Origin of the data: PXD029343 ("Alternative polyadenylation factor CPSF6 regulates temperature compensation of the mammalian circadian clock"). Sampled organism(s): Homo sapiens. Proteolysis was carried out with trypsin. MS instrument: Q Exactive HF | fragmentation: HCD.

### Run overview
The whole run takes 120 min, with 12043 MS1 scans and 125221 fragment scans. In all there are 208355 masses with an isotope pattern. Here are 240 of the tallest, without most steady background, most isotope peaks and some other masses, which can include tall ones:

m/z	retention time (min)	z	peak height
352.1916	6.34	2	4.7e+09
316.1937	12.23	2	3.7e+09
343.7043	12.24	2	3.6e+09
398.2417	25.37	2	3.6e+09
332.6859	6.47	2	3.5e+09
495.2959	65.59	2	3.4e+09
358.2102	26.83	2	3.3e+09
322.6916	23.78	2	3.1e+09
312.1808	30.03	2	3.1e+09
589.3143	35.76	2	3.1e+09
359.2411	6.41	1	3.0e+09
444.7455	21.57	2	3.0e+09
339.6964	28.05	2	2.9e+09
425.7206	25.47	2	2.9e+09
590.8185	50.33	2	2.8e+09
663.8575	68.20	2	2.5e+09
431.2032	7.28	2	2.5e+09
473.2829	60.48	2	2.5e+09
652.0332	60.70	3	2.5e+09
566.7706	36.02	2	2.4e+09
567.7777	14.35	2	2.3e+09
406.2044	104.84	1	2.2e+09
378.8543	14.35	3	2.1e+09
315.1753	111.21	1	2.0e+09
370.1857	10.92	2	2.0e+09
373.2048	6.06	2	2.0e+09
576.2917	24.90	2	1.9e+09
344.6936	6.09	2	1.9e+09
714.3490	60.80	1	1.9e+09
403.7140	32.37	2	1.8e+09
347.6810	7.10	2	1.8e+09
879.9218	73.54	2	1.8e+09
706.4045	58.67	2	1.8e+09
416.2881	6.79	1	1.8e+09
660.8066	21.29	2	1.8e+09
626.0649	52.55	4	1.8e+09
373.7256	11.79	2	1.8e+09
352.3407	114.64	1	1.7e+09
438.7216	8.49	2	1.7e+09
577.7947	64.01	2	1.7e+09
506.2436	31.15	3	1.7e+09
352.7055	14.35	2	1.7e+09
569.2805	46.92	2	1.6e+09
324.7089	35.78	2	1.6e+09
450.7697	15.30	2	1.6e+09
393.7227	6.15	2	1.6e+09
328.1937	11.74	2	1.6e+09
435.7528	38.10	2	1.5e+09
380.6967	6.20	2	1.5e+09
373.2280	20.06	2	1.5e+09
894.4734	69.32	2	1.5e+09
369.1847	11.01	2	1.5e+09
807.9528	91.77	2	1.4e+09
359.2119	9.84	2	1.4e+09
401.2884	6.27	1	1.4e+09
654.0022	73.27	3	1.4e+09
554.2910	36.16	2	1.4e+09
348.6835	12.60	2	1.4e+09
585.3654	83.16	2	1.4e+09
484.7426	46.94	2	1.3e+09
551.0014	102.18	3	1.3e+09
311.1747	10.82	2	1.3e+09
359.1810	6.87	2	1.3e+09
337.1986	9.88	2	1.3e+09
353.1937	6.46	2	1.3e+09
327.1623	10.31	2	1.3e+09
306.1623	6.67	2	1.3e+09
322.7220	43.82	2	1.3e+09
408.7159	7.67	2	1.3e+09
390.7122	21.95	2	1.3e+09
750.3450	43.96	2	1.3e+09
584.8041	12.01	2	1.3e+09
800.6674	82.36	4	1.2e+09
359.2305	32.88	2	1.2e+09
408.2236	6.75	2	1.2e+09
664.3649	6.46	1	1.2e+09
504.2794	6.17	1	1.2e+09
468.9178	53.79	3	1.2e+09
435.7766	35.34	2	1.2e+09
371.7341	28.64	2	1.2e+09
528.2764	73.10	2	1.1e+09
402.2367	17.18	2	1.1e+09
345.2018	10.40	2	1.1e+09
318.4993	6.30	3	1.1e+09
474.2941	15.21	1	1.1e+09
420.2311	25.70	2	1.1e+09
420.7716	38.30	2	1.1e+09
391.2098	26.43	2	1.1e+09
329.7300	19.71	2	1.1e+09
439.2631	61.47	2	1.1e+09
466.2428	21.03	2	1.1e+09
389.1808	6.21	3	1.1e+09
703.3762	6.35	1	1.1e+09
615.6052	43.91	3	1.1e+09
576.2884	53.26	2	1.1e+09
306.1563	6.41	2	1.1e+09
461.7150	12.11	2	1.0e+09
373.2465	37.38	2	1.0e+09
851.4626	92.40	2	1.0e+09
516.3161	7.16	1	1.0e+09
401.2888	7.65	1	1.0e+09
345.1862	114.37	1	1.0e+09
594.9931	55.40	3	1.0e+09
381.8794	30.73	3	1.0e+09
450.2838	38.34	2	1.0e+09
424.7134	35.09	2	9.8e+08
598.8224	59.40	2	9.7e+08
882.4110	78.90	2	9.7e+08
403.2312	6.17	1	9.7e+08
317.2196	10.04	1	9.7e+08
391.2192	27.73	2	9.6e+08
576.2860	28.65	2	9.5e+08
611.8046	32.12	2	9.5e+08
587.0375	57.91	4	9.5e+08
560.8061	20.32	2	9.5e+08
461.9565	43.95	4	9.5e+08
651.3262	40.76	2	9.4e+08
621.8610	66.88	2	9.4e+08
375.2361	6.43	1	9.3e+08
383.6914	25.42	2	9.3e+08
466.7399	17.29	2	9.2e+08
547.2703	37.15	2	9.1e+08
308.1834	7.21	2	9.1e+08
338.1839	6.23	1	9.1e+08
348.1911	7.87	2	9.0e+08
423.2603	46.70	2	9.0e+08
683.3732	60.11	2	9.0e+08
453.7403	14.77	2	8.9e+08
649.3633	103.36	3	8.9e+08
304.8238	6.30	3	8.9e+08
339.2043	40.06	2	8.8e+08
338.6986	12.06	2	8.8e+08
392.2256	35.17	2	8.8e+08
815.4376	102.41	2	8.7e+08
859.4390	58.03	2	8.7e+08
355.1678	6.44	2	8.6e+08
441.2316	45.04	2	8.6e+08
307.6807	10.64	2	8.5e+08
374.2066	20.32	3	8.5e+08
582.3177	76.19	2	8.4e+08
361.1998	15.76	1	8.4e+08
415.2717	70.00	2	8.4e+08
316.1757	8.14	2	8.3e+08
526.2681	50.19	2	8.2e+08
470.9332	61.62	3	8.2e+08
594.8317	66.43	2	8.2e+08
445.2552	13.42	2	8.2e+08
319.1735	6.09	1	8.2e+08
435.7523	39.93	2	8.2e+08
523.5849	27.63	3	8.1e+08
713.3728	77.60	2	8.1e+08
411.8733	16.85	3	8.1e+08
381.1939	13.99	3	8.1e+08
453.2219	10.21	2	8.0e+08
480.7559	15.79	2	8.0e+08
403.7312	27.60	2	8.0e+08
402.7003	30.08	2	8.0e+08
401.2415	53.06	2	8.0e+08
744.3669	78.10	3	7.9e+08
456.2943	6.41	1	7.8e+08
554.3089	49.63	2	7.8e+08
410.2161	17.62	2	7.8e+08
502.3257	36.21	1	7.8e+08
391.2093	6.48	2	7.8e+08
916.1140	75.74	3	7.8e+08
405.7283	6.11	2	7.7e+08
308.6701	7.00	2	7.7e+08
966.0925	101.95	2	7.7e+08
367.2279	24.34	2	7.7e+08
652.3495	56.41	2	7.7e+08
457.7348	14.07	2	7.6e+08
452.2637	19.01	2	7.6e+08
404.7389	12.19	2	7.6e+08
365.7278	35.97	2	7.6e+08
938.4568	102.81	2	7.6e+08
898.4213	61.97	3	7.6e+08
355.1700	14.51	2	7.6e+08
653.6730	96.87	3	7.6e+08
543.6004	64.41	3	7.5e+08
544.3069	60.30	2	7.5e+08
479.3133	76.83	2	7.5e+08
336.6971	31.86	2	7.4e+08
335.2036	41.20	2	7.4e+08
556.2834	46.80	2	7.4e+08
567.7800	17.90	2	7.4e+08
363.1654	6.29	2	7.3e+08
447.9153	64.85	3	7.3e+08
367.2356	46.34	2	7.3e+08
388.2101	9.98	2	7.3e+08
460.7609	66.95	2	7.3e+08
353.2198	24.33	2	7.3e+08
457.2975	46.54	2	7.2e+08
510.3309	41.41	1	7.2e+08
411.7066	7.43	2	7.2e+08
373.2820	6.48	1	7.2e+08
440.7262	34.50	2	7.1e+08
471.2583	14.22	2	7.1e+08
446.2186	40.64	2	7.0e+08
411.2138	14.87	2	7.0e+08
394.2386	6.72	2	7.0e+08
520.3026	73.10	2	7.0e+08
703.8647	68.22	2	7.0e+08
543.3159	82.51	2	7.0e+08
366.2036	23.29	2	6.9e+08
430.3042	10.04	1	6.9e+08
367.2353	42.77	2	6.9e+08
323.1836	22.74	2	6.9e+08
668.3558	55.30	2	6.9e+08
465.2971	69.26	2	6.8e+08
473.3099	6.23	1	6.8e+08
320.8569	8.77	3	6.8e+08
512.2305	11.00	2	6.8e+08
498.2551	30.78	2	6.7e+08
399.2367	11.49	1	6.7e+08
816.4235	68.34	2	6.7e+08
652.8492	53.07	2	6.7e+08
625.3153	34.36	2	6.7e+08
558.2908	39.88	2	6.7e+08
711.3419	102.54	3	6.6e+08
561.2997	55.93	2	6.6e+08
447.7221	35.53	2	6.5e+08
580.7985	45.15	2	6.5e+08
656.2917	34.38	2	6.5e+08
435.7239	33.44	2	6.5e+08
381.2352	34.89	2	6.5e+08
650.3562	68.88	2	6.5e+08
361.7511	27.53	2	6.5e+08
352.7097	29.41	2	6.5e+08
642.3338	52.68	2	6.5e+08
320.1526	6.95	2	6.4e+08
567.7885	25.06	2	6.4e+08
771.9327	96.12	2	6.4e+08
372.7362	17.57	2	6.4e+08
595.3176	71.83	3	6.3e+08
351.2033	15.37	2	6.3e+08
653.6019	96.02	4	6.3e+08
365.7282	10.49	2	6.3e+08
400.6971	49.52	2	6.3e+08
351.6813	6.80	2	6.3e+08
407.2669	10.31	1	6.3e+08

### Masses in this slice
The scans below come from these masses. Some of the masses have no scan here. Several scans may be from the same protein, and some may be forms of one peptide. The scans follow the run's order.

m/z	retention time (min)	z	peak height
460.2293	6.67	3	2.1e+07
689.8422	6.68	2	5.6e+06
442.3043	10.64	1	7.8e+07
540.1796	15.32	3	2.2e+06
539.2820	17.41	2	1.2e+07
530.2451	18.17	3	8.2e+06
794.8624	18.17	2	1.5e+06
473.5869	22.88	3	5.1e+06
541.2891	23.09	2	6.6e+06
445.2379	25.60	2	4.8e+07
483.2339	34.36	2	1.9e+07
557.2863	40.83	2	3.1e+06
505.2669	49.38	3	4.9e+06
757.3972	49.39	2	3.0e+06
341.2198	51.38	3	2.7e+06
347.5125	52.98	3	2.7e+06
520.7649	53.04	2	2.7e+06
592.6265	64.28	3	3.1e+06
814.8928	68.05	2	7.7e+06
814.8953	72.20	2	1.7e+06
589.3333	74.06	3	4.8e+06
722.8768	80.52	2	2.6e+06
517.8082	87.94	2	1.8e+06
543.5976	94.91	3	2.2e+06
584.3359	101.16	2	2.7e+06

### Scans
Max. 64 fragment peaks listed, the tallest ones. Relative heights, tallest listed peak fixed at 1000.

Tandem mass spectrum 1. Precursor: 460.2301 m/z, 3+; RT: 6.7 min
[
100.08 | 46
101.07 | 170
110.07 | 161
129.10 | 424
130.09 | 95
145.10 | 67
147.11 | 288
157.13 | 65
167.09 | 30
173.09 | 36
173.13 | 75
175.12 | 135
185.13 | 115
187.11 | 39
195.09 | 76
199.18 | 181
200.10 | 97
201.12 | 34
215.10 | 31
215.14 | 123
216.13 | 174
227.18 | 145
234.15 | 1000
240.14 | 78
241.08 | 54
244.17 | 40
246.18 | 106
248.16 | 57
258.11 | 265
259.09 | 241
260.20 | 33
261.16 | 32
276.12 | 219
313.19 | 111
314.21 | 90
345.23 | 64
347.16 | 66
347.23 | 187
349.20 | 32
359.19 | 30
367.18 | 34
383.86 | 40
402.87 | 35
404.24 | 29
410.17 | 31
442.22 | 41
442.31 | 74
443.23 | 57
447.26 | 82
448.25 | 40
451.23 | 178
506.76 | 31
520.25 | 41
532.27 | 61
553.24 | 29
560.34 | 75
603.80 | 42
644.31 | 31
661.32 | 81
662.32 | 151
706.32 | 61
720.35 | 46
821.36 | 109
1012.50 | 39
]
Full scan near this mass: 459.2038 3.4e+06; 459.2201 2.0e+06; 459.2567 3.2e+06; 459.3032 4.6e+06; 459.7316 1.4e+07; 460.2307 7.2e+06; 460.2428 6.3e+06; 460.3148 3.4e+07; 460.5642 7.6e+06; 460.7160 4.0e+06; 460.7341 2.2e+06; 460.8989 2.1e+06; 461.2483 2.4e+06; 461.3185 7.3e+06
Fragment matches:
129.10  y1-H2O+
147.11  y1+
101.07  immonium Q
110.07  immonium H
130.09  y1-NH3+
447.26  y4+
560.34  y5+
145.10  a2+
248.16  y2+
603.80  y11++
383.86  y10+++
1012.50  y9+
173.09  b2+
402.87  y11+++
367.18  b4+
349.20  y6++
506.76  y9++
410.17  b8++
359.19  y3-NH3+
553.24  b6+
Best hit: ATGHADEHLAQTK (99%)
From: EZH inhibitory protein (EZHIP, Q86X51)

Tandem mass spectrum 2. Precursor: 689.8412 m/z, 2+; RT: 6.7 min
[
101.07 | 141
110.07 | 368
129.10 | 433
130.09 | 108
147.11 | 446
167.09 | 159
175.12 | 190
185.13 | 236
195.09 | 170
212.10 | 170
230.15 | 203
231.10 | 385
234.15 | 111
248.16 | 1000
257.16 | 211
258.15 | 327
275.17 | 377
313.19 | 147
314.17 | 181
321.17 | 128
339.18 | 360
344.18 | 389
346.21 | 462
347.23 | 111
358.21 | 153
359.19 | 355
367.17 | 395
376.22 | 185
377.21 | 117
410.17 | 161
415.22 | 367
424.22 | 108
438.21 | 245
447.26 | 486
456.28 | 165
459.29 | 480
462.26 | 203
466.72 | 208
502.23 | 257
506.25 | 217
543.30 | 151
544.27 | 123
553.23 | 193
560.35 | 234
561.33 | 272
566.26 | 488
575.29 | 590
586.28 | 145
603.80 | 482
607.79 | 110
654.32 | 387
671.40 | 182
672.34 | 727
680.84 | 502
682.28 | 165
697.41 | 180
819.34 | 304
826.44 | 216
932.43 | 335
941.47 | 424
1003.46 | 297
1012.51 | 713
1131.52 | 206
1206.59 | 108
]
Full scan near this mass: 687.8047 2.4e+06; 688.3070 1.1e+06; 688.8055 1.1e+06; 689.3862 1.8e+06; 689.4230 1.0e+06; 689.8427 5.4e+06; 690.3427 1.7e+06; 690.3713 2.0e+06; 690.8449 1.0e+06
The same neutral mass as scan 1, in a different charge state and at about the same time. The peaks in common include that scan's b4+, b6+, y1+, y2+, y4+, y5+, y9+ and y11++.
Fragment matches:
248.16  y2+
1012.51  y9+
575.29  y10++
680.84  precursor-H2O++
566.26  b11++
447.26  y4+
603.80  y11++
147.11  y1+
129.10  y1-H2O+
941.47  y8+
367.17  b4+
654.32  y12++
110.07  immonium H
339.18  a4+
359.19  y3-NH3+
932.43  b9+
819.34  b8+
1003.46  b10+
502.23  b10++
438.21  b5+
185.13  int(LA)
560.35  y5+
826.44  y7+
466.72  b9++
1131.52  b11+
230.15  y2-H2O+
553.23  b6+
376.22  y3+
697.41  y6+
195.09  int(GH)
212.10  b3-H2O+
682.28  b7+
167.09  int(GH-CO)
358.21  y3-H2O+
313.19  int(LAQ)
101.07  immonium Q
607.79  b12-H2O++
1206.59  y11+
130.09  y1-NH3+
Best hit: ATGHADEHLAQTK (99%)
From: EZH inhibitory protein (EZHIP, Q86X51)

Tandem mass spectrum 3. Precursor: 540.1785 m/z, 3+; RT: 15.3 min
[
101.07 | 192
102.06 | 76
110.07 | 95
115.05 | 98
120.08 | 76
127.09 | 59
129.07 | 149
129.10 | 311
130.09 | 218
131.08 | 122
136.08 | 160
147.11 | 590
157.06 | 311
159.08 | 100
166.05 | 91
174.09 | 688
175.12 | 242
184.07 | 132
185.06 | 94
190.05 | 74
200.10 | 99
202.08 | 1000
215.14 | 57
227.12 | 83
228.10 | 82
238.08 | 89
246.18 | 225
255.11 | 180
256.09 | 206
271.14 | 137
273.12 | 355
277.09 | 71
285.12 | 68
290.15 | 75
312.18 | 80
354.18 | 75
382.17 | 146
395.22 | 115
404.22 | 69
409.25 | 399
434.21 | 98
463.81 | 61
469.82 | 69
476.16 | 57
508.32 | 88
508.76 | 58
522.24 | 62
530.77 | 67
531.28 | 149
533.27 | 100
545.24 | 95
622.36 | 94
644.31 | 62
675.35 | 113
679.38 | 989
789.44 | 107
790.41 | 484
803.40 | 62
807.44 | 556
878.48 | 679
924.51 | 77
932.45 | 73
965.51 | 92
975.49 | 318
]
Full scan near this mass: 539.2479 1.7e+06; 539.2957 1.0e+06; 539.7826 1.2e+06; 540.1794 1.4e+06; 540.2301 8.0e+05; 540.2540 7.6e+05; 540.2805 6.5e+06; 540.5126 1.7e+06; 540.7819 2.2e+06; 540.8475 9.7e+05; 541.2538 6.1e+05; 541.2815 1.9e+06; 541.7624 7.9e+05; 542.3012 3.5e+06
Fragment matches: no ion series assigned
Best hit: not identified
Seems to contain ions of: NSAQGNVYVK/2 at m/z 540.28, with y1+ 147.11, b2+ 202.08, y2+ 246.18, b3+ 273.12, y3+ 409.25, y6+ 679.38, y7+ 807.44, y8+ 878.48, y9+ 965.51

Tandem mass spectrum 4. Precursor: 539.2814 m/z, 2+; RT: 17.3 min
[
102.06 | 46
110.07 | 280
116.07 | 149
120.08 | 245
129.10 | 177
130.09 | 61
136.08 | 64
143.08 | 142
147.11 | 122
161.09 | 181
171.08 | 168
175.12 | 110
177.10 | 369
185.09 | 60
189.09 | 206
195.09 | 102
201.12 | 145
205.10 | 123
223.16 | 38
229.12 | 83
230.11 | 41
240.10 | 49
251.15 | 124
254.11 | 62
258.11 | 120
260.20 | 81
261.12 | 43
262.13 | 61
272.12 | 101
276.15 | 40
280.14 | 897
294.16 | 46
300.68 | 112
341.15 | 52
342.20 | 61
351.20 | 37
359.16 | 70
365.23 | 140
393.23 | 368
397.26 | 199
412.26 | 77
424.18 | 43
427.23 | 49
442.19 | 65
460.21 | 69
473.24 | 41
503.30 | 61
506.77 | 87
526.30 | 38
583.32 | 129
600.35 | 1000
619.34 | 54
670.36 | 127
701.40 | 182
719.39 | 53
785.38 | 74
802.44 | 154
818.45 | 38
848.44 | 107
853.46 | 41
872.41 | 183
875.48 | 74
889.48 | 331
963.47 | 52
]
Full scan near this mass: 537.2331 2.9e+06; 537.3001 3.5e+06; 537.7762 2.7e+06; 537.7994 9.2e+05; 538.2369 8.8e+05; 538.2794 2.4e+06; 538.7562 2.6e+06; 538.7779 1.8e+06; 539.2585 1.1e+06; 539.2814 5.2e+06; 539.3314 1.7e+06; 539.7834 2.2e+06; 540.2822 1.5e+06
Fragment matches:
600.35  y6+
889.48  y9+
189.09  b2+
701.40  y7+
161.09  a2+
171.08  b2-H2O+
802.44  y8+
583.32  y6-NH3+
258.11  b3-H2O+
300.68  y6++
175.12  y1+
359.16  b4-H2O+
460.21  b5-H2O+
503.30  y5+
342.20  y7-H2O++
351.20  y7++
Best hit: STSTTPGTGLR (99%)
From: EZH inhibitory protein (EZHIP, Q86X51)

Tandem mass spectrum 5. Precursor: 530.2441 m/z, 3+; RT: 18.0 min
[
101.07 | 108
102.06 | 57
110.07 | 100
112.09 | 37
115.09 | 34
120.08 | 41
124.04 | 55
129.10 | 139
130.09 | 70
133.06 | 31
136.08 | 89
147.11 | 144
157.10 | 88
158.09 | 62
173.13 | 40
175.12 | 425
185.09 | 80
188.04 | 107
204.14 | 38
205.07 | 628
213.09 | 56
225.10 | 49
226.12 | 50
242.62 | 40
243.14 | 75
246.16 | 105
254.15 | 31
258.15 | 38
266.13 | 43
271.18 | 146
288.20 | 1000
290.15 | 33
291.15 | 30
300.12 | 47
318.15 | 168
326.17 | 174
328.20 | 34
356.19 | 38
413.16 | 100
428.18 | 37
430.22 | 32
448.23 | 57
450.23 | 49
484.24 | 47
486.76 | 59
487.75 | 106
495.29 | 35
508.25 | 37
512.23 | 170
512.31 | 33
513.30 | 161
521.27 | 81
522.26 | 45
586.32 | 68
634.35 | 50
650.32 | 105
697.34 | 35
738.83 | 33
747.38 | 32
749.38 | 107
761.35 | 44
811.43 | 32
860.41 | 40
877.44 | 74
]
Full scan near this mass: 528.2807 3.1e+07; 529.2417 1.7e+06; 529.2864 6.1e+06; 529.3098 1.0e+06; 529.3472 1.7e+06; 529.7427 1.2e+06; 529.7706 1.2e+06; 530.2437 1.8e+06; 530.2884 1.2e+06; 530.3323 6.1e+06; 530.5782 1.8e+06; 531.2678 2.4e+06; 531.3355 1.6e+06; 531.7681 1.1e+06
Fragment matches:
512.23  b5+
147.11  y1+
129.10  y1-H2O+
101.07  a2+
650.32  y6+
413.16  b4+
110.07  immonium H
130.09  y1-NH3+
586.32  y6-CH4SO+
448.23  b5-CH4SO+
761.35  y7-NH3+
266.13  b3+
Best hit: AGHM[Oxidation]VPSDQGDM[Oxidation]ALK (90%)
From: Retinoid-inducible serine carboxypeptidase (SCPEP1, Q9HB40)

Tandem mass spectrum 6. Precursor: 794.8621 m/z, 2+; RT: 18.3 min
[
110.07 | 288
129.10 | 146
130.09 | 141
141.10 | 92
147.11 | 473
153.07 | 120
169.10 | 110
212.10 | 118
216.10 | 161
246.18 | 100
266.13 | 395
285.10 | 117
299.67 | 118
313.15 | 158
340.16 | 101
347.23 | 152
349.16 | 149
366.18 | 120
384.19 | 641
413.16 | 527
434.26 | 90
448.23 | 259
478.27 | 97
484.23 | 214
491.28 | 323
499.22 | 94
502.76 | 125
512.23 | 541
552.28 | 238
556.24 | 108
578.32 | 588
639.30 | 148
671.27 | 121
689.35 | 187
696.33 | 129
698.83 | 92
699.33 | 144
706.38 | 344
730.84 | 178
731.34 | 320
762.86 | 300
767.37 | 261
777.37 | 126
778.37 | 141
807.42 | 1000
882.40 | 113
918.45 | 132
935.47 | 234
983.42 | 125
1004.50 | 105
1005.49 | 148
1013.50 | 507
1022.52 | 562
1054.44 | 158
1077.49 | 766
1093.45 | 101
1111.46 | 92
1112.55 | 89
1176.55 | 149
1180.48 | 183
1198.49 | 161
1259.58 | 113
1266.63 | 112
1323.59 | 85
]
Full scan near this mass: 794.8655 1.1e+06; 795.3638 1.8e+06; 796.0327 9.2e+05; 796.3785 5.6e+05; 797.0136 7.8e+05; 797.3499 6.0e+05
Same neutral mass as scan 5, at another charge and at about the same time. The peaks in common include scan 5's b3+, b4+, b5+ and y1+.
Fragment matches:
1077.49  y10+
512.23  b5+
413.16  b4+
1013.50  y10-CH4SO+
147.11  y1+
266.13  b3+
110.07  immonium H
448.23  b5-CH4SO+
484.23  a5+
730.84  y13++
349.16  b4-CH4SO+
1176.55  y11+
129.10  y1-H2O+
699.33  y13-CH4SO++ isotope
130.09  y1-NH3+
778.37  y7+
556.24  b11++
1093.45  b11-H2O+
478.27  y4+
1111.46  b11+
698.83  y13-CH4SO++
1323.59  y12+
Best hit: AGHM[Oxidation]VPSDQGDM[Oxidation]ALK (99%)
From: Retinoid-inducible serine carboxypeptidase (SCPEP1, Q9HB40)

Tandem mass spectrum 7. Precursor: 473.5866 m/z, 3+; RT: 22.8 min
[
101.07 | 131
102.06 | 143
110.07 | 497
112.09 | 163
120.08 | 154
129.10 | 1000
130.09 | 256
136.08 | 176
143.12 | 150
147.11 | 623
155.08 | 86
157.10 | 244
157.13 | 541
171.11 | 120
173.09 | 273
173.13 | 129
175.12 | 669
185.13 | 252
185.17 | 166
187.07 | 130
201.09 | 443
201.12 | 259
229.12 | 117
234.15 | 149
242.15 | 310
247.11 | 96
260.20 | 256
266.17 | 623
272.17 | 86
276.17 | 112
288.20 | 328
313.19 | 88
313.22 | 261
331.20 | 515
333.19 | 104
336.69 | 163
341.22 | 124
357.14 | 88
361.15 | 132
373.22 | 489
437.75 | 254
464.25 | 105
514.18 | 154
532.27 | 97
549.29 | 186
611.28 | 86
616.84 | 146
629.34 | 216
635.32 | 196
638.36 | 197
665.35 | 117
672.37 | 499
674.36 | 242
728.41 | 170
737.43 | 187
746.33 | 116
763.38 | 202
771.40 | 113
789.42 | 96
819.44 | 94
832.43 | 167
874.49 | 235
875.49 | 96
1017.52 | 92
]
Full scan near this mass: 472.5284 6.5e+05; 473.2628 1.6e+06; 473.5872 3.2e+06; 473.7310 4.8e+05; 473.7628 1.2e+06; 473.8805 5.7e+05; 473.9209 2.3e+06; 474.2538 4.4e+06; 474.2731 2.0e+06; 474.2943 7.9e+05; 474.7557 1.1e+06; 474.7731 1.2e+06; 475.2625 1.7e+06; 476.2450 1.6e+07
Fragment matches:
129.10  y1-H2O+
147.11  y1+
331.20  y3+
110.07  immonium H
130.09  y1-NH3+
437.75  y8++
157.10  y3-H2O++
674.36  y13++
874.49  y8+
763.38  b8-H2O+
638.36  y6+
737.43  y7+
234.15  y2+
616.84  y12++
187.07  b2+
665.35  y13-H2O++
313.19  y3-H2O+
Best hit: AN[Deamidated]GTTVHVGIHPSK (99%)
From: Ribosomal protein uL24-like (RPL26L1, Q9UNX3) (or a close relative)

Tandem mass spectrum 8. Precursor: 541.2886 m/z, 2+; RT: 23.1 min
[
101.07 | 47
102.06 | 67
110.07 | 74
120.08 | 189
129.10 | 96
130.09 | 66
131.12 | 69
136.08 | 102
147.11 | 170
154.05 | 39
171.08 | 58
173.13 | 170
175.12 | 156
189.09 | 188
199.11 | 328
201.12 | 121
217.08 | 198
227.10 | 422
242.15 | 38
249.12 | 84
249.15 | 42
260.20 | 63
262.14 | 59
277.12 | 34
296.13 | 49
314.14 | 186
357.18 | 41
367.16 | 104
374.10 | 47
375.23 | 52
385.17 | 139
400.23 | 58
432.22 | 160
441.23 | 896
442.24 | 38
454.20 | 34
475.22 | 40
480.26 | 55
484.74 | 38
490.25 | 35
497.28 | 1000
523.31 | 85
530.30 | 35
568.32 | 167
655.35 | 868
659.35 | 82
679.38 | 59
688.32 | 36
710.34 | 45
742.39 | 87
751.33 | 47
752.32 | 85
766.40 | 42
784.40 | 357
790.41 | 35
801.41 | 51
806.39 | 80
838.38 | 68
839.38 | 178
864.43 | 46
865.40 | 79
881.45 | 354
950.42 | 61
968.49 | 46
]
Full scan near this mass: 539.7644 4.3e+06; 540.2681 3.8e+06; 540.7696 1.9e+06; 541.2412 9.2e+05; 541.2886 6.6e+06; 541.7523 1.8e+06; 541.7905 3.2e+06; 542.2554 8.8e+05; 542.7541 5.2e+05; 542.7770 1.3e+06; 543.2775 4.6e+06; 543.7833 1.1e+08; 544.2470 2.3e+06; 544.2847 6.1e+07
Fragment matches:
497.28  y5+
441.23  y9++
655.35  y7+
227.10  int(PE)
784.40  y8+
881.45  y9+
199.11  int(PE-CO)
217.08  int(ES)
189.09  int(ES-CO)
314.14  int(SPE)
173.13  a2+
568.32  y6+
432.22  y9-H2O++
175.12  y1+
385.17  int(PESA)
201.12  b2+
102.06  immonium E
400.23  y4+
480.26  y5-NH3+
296.13  int(SPE-H2O)
864.43  y9-NH3+
968.49  y10+
249.15  y5++
484.74  y10++
Best hit: LSPESAPGPAR (99%)
From: EZH inhibitory protein (EZHIP, Q86X51)

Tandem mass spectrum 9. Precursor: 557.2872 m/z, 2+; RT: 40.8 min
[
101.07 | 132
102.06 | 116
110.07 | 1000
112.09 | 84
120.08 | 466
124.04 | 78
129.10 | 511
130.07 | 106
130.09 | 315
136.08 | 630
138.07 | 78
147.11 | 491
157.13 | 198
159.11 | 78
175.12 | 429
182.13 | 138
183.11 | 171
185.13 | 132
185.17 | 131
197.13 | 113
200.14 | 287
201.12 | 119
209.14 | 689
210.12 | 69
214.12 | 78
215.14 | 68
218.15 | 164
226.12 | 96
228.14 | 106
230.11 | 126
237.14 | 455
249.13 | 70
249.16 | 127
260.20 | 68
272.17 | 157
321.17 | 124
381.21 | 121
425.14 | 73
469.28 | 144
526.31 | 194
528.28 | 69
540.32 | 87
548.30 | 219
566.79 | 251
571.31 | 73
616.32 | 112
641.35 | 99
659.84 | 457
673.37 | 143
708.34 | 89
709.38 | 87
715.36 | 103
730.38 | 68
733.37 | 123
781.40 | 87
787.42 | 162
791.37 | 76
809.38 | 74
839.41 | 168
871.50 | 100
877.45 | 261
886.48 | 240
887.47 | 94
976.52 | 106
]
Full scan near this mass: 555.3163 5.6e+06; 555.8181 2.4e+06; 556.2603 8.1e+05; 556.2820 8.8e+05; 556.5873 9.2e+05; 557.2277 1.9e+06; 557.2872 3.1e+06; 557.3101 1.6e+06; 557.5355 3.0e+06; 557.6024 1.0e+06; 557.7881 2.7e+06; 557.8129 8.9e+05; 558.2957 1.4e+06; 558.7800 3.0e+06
Fragment matches:
110.07  immonium H
209.14  a2+
136.08  immonium Y
129.10  y1-H2O+
147.11  y1+
120.08  immonium F
237.14  b2+
130.09  y1-NH3+
200.14  y2-H2O+
877.45  y7+
218.15  y2+
733.37  b6+
381.21  y3+
201.12  y2-NH3+
976.52  y8+
715.36  b6-H2O+
249.13  int(FT)
528.28  y4+
730.38  y6+
Best hit: HVFTTFYAK (90%)
From: Transmembrane protein 70, mitochondrial (TMEM70, Q9BUB7)

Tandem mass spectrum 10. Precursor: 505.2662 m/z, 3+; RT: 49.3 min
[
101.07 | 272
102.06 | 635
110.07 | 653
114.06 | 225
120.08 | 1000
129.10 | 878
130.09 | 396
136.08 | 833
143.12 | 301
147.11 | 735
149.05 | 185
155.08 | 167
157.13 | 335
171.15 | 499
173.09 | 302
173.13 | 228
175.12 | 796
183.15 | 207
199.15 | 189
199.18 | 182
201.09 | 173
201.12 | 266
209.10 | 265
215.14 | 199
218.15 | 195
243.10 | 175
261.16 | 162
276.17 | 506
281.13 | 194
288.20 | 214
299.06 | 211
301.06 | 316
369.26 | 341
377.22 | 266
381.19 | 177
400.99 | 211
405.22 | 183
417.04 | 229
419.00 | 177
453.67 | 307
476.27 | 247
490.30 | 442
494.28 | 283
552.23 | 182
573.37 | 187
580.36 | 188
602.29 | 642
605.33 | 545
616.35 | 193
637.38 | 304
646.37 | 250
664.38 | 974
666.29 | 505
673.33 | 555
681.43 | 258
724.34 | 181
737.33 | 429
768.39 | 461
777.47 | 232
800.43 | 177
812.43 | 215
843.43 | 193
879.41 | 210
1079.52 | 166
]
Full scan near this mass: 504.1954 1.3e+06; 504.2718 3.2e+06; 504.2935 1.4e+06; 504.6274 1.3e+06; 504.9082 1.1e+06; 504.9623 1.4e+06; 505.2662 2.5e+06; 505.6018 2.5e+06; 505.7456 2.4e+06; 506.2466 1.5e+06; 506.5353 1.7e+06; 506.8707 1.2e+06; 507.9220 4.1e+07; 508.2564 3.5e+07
Fragment matches:
664.38  b7+
175.12  y1+
110.07  immonium H
602.29  y5-CH4SO+
102.06  immonium E
673.33  y6-CH4SO+
276.17  y2+
666.29  y5+
737.33  y6+
494.28  b5+
209.10  b2+
646.37  b7-H2O+
476.27  b5-H2O+
777.47  b8+
843.43  y8-CH4SO+
405.22  y3+
381.19  b4+
Best hit: AHATLLGLANM[Oxidation]ETR (99%)
From: Nuclear pore complex protein Nup133 (NUP133, Q8WUM0)

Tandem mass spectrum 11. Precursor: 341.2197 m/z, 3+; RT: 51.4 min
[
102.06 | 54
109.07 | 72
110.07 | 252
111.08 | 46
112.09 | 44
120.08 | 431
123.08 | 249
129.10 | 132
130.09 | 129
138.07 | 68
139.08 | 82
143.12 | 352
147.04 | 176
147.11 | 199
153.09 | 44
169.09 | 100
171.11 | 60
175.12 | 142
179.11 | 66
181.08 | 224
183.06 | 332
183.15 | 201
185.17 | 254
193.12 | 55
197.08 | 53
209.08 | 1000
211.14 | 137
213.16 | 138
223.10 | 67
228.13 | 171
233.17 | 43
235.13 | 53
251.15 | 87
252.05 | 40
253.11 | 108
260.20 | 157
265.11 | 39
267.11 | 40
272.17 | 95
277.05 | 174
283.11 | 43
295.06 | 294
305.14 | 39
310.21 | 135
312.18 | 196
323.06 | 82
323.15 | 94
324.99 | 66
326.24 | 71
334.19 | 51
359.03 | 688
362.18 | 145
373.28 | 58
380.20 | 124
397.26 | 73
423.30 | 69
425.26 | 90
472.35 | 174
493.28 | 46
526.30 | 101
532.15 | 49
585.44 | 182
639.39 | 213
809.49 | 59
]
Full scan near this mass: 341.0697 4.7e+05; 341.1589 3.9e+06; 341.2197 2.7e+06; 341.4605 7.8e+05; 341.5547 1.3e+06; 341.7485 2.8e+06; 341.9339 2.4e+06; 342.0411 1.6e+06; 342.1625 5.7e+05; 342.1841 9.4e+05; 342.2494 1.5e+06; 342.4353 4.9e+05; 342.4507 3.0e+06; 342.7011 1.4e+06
Fragment matches:
185.17  a2+
110.07  immonium H
639.39  y5+
147.11  y1+
260.20  y2+
213.16  b2+
129.10  y1-H2O+
130.09  y1-NH3+
526.30  y4+
397.26  y3+
809.49  y7+
102.06  immonium E
Best hit: VIGIIEHLK (99%)
From: DNA ligase 4 (LIG4, P49917)

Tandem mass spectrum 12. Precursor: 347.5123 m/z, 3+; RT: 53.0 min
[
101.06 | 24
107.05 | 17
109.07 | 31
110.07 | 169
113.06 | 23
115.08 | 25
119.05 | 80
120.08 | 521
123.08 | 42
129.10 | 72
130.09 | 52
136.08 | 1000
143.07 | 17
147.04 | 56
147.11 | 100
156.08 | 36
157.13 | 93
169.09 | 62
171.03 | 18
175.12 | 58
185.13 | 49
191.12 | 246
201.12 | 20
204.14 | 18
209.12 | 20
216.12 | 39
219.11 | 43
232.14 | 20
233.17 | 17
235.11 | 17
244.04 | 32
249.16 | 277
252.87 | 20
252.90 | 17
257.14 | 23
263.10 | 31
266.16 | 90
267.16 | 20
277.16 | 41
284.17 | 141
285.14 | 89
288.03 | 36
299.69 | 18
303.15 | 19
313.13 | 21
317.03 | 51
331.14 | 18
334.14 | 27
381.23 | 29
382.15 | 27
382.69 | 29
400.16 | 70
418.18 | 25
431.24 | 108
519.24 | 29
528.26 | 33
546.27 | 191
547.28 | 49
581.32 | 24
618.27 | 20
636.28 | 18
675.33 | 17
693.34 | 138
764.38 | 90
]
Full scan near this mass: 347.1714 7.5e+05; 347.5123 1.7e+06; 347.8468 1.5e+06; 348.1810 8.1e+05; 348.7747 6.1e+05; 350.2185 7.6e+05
Fragment matches:
136.08  immonium Y
120.08  immonium F
249.16  a2+
191.12  int(AF-CO)
546.27  y4+
110.07  immonium H
284.17  y2+
693.34  y5+
431.24  y3+
147.11  y1+
157.13  int(IA-CO)
266.16  y2-H2O+
764.38  y6+
285.14  int(FH)
129.10  y1-H2O+
400.16  int(DFH)
130.09  y1-NH3+
185.13  int(IA)
219.11  int(AF)
277.16  b2+
216.12  y3++
528.26  y4-H2O+
263.10  int(FD)
382.69  y6++
334.14  int(AFD)
257.14  int(FH-CO)
675.33  y5-H2O+
235.11  int(FD-CO)
Best hit: YIAFDFHK (99%)
From: Phosphatidylinositol-3-phosphatase SAC1 (SACM1L, Q9NTJ5)

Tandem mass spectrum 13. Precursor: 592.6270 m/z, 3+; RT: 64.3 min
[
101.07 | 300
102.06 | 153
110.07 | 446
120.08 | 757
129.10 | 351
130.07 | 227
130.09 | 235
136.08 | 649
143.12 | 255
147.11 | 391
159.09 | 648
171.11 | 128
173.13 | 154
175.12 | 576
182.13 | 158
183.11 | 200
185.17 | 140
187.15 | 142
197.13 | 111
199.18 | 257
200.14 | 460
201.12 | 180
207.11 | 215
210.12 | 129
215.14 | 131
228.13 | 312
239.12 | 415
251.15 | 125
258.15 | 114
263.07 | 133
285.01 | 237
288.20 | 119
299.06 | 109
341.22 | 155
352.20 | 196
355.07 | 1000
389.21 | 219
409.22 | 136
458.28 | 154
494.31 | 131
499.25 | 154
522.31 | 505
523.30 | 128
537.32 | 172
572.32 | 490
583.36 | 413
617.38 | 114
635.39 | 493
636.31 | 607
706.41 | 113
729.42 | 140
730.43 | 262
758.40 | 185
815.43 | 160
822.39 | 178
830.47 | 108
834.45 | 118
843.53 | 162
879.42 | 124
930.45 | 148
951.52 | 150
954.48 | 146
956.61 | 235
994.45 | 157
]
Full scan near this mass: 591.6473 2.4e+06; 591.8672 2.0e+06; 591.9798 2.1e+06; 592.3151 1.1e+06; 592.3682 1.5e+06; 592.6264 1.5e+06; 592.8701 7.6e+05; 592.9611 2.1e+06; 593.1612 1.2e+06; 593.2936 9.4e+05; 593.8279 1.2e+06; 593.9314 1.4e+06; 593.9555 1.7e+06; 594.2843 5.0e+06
Fragment matches:
159.09  immonium W
636.31  y5+
175.12  y1+
522.31  b5+
635.39  b6+
572.32  y5-CH4SO+
110.07  immonium H
239.12  b2+
352.20  b3+
758.40  y6-CH4SO+
822.39  y6+
815.43  y7-CH4SO+
994.45  y8+
458.28  y4-CH4SO+
930.45  y8-CH4SO+
954.48  b9+
409.22  b4+
879.42  y7+
288.20  y2+
617.38  b6-H2O+
Best hit: THLGLIM[Oxidation]DGWNSM[Oxidation]IR (99%)
From: Phosphatidylinositol-3-phosphatase SAC1 (SACM1L, Q9NTJ5)

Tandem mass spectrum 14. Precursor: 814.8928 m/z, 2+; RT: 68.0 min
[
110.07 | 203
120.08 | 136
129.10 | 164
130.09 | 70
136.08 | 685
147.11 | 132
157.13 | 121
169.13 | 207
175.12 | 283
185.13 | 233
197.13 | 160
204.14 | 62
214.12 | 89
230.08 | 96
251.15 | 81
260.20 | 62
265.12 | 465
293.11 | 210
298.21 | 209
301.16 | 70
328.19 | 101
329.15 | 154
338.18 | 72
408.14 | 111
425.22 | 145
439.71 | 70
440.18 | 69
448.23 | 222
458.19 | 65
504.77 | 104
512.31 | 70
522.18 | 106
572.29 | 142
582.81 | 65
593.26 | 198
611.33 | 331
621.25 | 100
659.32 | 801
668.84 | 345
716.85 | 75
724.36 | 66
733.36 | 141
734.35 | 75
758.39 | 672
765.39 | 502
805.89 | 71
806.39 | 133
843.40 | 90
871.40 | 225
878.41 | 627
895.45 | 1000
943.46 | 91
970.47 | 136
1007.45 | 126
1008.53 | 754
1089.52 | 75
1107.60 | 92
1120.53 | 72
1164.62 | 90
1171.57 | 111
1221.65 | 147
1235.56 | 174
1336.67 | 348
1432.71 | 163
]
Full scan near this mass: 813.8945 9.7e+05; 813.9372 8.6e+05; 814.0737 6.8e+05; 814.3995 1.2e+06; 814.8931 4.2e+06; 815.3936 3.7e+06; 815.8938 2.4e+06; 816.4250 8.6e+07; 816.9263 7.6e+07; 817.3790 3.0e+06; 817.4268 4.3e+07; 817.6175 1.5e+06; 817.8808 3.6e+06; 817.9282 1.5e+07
Fragment matches:
136.08  immonium Y
265.12  a2+
1336.67  y11+
668.84  y11++
611.33  y10++
293.11  b2+
129.10  y1-H2O+
1221.65  y10+
733.36  y12++
806.39  precursor-NH3++
147.11  y1+
408.14  b3+
805.89  precursor-H2O++
130.09  y1-NH3+
724.36  y12-H2O++
260.20  y2+
Best hit: YEDDKKEWAGM[Oxidation]LK (90%)
From: Kelch-like protein 41 (KLHL41, O60662)

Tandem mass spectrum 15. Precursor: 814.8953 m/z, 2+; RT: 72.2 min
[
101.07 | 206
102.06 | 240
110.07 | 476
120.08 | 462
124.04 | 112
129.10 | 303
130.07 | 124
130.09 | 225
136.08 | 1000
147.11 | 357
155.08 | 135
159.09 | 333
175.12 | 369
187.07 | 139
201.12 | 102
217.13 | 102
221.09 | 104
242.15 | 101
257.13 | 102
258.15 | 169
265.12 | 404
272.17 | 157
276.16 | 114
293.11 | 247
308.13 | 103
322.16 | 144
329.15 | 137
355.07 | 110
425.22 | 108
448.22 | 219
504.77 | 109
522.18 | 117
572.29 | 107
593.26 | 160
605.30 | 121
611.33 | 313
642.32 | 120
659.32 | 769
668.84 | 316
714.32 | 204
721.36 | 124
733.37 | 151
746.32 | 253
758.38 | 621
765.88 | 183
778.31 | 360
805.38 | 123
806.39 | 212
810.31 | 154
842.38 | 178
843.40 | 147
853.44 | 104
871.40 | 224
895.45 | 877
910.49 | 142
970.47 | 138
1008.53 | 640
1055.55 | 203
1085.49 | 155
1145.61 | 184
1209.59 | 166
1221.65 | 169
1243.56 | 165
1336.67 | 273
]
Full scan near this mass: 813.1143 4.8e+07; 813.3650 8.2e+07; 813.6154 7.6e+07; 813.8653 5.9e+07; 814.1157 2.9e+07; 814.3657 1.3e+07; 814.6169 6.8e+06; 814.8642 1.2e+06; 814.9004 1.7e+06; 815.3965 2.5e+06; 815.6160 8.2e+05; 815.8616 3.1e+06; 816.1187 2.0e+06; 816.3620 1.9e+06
The same precursor as scan 14, but 4 min later. Shared peaks include scan 14's b2+, y1+, y10+, y10++, y11+, y11++ and y12++.
Fragment matches:
136.08  immonium Y
265.12  a2+
147.11  y1+
159.09  immonium W
668.84  y11++
611.33  y10++
129.10  y1-H2O+
1336.67  y11+
293.11  b2+
102.06  immonium E
130.09  y1-NH3+
806.39  precursor-NH3++
1221.65  y10+
733.37  y12++
721.36  y6+
Best hit: YEDDKKEWAGM[Oxidation]LK (90%)
From: Kelch-like protein 41 (KLHL41, O60662)

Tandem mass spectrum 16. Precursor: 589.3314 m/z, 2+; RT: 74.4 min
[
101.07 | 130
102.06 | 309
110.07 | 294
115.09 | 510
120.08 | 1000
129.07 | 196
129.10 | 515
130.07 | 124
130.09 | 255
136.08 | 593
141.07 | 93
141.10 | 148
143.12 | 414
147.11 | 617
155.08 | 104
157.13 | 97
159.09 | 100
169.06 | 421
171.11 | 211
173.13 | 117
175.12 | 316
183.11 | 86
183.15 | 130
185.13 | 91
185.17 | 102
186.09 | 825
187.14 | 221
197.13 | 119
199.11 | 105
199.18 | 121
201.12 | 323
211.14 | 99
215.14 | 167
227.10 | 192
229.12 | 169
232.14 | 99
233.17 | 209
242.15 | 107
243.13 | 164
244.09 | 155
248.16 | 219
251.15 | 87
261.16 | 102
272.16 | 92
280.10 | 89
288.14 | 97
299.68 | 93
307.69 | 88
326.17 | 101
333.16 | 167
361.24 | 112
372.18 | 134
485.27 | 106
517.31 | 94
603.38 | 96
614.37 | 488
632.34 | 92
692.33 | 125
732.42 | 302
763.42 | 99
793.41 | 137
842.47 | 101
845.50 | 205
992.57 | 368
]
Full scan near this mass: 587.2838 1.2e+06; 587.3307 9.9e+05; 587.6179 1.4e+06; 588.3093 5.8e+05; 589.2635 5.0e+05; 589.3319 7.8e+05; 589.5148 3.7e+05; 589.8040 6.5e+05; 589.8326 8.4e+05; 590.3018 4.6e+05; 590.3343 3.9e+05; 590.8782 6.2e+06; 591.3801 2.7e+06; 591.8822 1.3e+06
Fragment matches:
120.08  immonium F
186.09  b2+
147.11  y1+
129.10  y1-H2O+
169.06  b2-NH3+
992.57  y8+
102.06  immonium E
732.42  y6+
130.09  y1-NH3+
248.16  y2+
845.50  y7+
333.16  b3+
372.18  int(IEE)
101.07  immonium Q
361.24  y3+
485.27  int(IEEL)
603.38  y5+
Best hit: GQFIEELITK (99%)
From: Activating signal cointegrator 1 (TRIP4, Q15650)

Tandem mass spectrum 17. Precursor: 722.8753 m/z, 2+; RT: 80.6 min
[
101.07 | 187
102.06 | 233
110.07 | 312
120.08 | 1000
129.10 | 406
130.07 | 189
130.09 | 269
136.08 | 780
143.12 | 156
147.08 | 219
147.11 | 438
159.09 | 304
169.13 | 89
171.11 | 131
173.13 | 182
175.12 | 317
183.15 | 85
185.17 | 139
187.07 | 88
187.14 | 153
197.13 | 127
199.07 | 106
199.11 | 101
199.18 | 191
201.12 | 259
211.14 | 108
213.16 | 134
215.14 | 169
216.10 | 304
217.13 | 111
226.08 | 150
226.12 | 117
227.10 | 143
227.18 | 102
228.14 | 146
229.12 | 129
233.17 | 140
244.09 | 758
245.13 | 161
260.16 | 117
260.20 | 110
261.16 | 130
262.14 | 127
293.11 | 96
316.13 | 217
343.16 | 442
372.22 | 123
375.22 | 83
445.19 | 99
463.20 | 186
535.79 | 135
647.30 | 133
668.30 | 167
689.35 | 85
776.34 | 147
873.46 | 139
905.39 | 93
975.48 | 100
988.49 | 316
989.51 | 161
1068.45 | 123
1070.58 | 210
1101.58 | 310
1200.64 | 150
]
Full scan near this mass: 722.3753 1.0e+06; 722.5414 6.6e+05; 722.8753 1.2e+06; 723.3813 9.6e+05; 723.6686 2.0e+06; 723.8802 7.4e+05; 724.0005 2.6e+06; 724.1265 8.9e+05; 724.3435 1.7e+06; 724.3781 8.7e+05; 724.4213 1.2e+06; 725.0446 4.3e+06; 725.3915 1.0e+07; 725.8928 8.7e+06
Fragment matches:
244.09  b2+
343.16  b3+
147.11  y1+
129.10  y1-H2O+
988.49  y9+
1101.58  y10+
216.10  a2+
130.09  y1-NH3+
102.06  immonium E
1200.64  y11+
226.08  b2-H2O+
873.46  y8+
262.14  y2+
689.35  y6+
375.22  y3+
Best hit: NEVIDALNEAIDK as its M+1 isotope (99%)
From: DNA ligase 4 (LIG4, P49917)

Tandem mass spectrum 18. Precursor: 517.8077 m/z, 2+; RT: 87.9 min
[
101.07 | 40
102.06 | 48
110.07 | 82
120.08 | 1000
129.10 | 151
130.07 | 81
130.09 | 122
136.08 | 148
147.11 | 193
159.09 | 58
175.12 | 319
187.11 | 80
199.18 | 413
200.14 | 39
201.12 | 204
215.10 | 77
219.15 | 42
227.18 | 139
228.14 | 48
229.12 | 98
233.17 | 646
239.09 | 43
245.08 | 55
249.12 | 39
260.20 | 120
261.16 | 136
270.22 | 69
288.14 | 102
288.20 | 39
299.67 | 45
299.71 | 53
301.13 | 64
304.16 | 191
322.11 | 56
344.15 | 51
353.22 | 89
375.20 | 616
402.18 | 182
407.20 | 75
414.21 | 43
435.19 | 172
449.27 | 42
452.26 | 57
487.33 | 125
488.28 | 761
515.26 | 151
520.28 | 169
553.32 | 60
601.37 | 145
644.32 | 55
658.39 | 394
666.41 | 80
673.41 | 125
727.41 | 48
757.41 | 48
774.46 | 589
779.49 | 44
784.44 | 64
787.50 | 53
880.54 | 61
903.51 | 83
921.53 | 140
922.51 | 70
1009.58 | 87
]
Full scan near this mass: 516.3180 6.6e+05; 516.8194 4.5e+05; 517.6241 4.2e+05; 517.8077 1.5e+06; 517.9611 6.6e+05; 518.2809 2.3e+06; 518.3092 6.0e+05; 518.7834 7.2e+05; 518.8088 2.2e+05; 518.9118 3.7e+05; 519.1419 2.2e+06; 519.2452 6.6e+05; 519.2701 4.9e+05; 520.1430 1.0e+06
Fragment matches:
120.08  immonium F
233.17  a2+
774.46  y6+
147.11  y1+
402.18  int(TWN)
515.26  int(TWNI)
129.10  y1-H2O+
921.53  y7+
261.16  b2+
487.33  y4+
673.41  y5+
130.09  y1-NH3+
260.20  y2+
903.51  y7-H2O+
159.09  immonium W
452.26  y7-H2O++
644.32  b5-H2O+
757.41  b6-H2O+
414.21  int(WNI)
Best hit: LFTWNILK (99%)
From: Solute carrier family 35 member F2 (SLC35F2, Q8IXU6)
Further peaks fit a co-eluting peptide: VEDVVETLLQLHR/3 at m/z 517.63, with y1+ 175.12, b2+ 229.12, b3+ 344.15, y4+ 553.32, y5+ 666.41, y6+ 779.49, y7+ 880.54, y8+ 1009.58

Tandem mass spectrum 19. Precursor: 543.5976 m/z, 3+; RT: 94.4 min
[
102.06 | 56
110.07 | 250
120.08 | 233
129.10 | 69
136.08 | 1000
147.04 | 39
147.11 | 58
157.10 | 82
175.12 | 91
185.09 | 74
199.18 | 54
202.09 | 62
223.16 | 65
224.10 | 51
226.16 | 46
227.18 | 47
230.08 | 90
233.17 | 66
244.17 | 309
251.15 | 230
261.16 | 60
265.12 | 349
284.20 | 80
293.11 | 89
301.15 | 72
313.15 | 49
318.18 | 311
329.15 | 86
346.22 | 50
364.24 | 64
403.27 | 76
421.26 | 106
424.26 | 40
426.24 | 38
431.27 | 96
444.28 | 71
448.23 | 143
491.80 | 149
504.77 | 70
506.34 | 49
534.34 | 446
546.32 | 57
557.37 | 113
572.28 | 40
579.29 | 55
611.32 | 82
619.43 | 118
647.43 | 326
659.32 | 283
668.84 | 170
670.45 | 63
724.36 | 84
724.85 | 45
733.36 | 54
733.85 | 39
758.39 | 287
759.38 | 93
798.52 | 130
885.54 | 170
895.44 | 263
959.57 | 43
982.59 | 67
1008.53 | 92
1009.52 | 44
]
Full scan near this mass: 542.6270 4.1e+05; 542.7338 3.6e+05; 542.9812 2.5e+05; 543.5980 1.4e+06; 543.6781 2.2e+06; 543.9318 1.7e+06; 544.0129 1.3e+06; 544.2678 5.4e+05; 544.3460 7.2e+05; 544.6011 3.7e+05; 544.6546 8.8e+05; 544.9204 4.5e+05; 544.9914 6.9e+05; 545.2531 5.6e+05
The same neutral mass as scan 14, in a different charge state, but 26 min later. Shared peaks include scan 14's b2+, y1+, y10++, y11++ and y12++.
Fragment matches:
136.08  immonium Y
265.12  a2+
668.84  y11++
293.11  b2+
724.36  y12-H2O++
611.32  y10++
129.10  y1-H2O+
147.11  y1+
102.06  immonium E
733.36  y12++
724.85  y12-NH3++
Best hit: YEDDKKEWAGM[Oxidation]LK (90%)
From: Kelch-like protein 41 (KLHL41, O60662)

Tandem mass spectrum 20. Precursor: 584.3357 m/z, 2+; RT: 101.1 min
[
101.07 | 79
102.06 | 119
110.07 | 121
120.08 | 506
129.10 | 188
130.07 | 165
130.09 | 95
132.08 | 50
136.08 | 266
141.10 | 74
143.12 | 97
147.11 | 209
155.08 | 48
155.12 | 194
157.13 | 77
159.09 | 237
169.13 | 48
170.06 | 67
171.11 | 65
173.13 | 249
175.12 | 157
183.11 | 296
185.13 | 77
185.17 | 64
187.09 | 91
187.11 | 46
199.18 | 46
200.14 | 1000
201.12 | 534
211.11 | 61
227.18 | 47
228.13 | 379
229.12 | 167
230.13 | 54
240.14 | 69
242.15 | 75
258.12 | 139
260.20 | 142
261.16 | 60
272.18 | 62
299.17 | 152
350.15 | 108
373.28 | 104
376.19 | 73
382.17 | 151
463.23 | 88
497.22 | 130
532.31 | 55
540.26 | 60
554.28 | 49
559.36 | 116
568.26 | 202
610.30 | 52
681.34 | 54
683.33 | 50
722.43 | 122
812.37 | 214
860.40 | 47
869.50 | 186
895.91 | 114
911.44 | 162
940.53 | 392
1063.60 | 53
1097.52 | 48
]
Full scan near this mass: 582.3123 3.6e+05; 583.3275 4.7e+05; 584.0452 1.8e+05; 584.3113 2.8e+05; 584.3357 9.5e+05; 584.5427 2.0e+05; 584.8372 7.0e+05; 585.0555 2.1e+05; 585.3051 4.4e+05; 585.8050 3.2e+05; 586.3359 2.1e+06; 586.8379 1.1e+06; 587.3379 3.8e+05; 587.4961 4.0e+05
Fragment matches:
200.14  a2+
120.08  immonium F
940.53  y7+
228.13  b2+
136.08  immonium Y
159.09  immonium W
147.11  y1+
568.26  int(AFYW)
129.10  y1-H2O+
869.50  y6+
299.17  b3+
382.17  int(AFY)
260.20  y2+
497.22  int(FYW)
722.43  y5+
559.36  y4+
350.15  int(YW)
373.28  y3+
130.09  y1-NH3+
463.23  int(YWI)
157.13  int(LA-CO)
185.13  int(LA)
211.11  b2-NH3+
610.30  int(FYWI)
227.18  int(IL)
199.18  int(IL-CO)
Best hit: NLAFYWILK (99%)
From: Retinoid-inducible serine carboxypeptidase (SCPEP1, Q9HB40)

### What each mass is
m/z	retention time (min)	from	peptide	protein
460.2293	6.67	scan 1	ATGHADEHLAQTK	EZHIP
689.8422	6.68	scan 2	ATGHADEHLAQTK	EZHIP
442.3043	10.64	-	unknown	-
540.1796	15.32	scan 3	unknown	-
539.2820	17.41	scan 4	STSTTPGTGLR	EZHIP
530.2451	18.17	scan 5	AGHM[Oxidation]VPSDQGDM[Oxidation]ALK	SCPEP1
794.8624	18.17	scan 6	AGHM[Oxidation]VPSDQGDM[Oxidation]ALK	SCPEP1
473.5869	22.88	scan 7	AN[Deamidated]GTTVHVGIHPSK	RPL26L1 (or a close relative)
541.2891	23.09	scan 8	LSPESAPGPAR	EZHIP
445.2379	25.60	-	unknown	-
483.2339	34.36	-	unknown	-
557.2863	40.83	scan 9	HVFTTFYAK	TMEM70
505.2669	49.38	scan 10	AHATLLGLANM[Oxidation]ETR	NUP133
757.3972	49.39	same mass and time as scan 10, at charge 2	AHATLLGLANM[Oxidation]ETR	NUP133
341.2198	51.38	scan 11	VIGIIEHLK	LIG4
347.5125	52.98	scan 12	YIAFDFHK	SACM1L
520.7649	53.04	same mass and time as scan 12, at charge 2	YIAFDFHK	SACM1L
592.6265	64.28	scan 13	THLGLIM[Oxidation]DGWNSM[Oxidation]IR	SACM1L
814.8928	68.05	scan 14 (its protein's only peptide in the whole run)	YEDDKKEWAGM[Oxidation]LK	KLHL41 (rests on one peptide)
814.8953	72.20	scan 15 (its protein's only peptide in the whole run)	YEDDKKEWAGM[Oxidation]LK	KLHL41 (rests on one peptide)
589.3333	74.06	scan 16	GQFIEELITK	TRIP4
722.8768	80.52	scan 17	NEVIDALNEAIDK as its M+1 isotope	LIG4
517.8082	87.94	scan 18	LFTWNILK	SLC35F2
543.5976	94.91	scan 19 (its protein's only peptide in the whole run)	YEDDKKEWAGM[Oxidation]LK	KLHL41 (rests on one peptide)
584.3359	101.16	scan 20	NLAFYWILK	SCPEP1

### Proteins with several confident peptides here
- Scans 1, 2, 4 and 8: 3 peptides of EZH inhibitory protein (EZHIP, Q86X51). These scans cover residues 128-140, 258-268 and 336-346 of its 503 residues.
- Scans 5, 6 and 20: 2 peptides of Retinoid-inducible serine carboxypeptidase (SCPEP1, Q9HB40). These scans cover residues 420-443 of its 452 residues.
- Scans 11 and 17: 2 peptides of DNA ligase 4 (LIG4, P49917). These scans cover residues 412-424 and 637-645 of its 911 residues.
- Scans 12 and 13: 2 peptides of Phosphatidylinositol-3-phosphatase SAC1 (SACM1L, Q9NTJ5). These scans cover residues 335-342 and 466-480 of its 587 residues.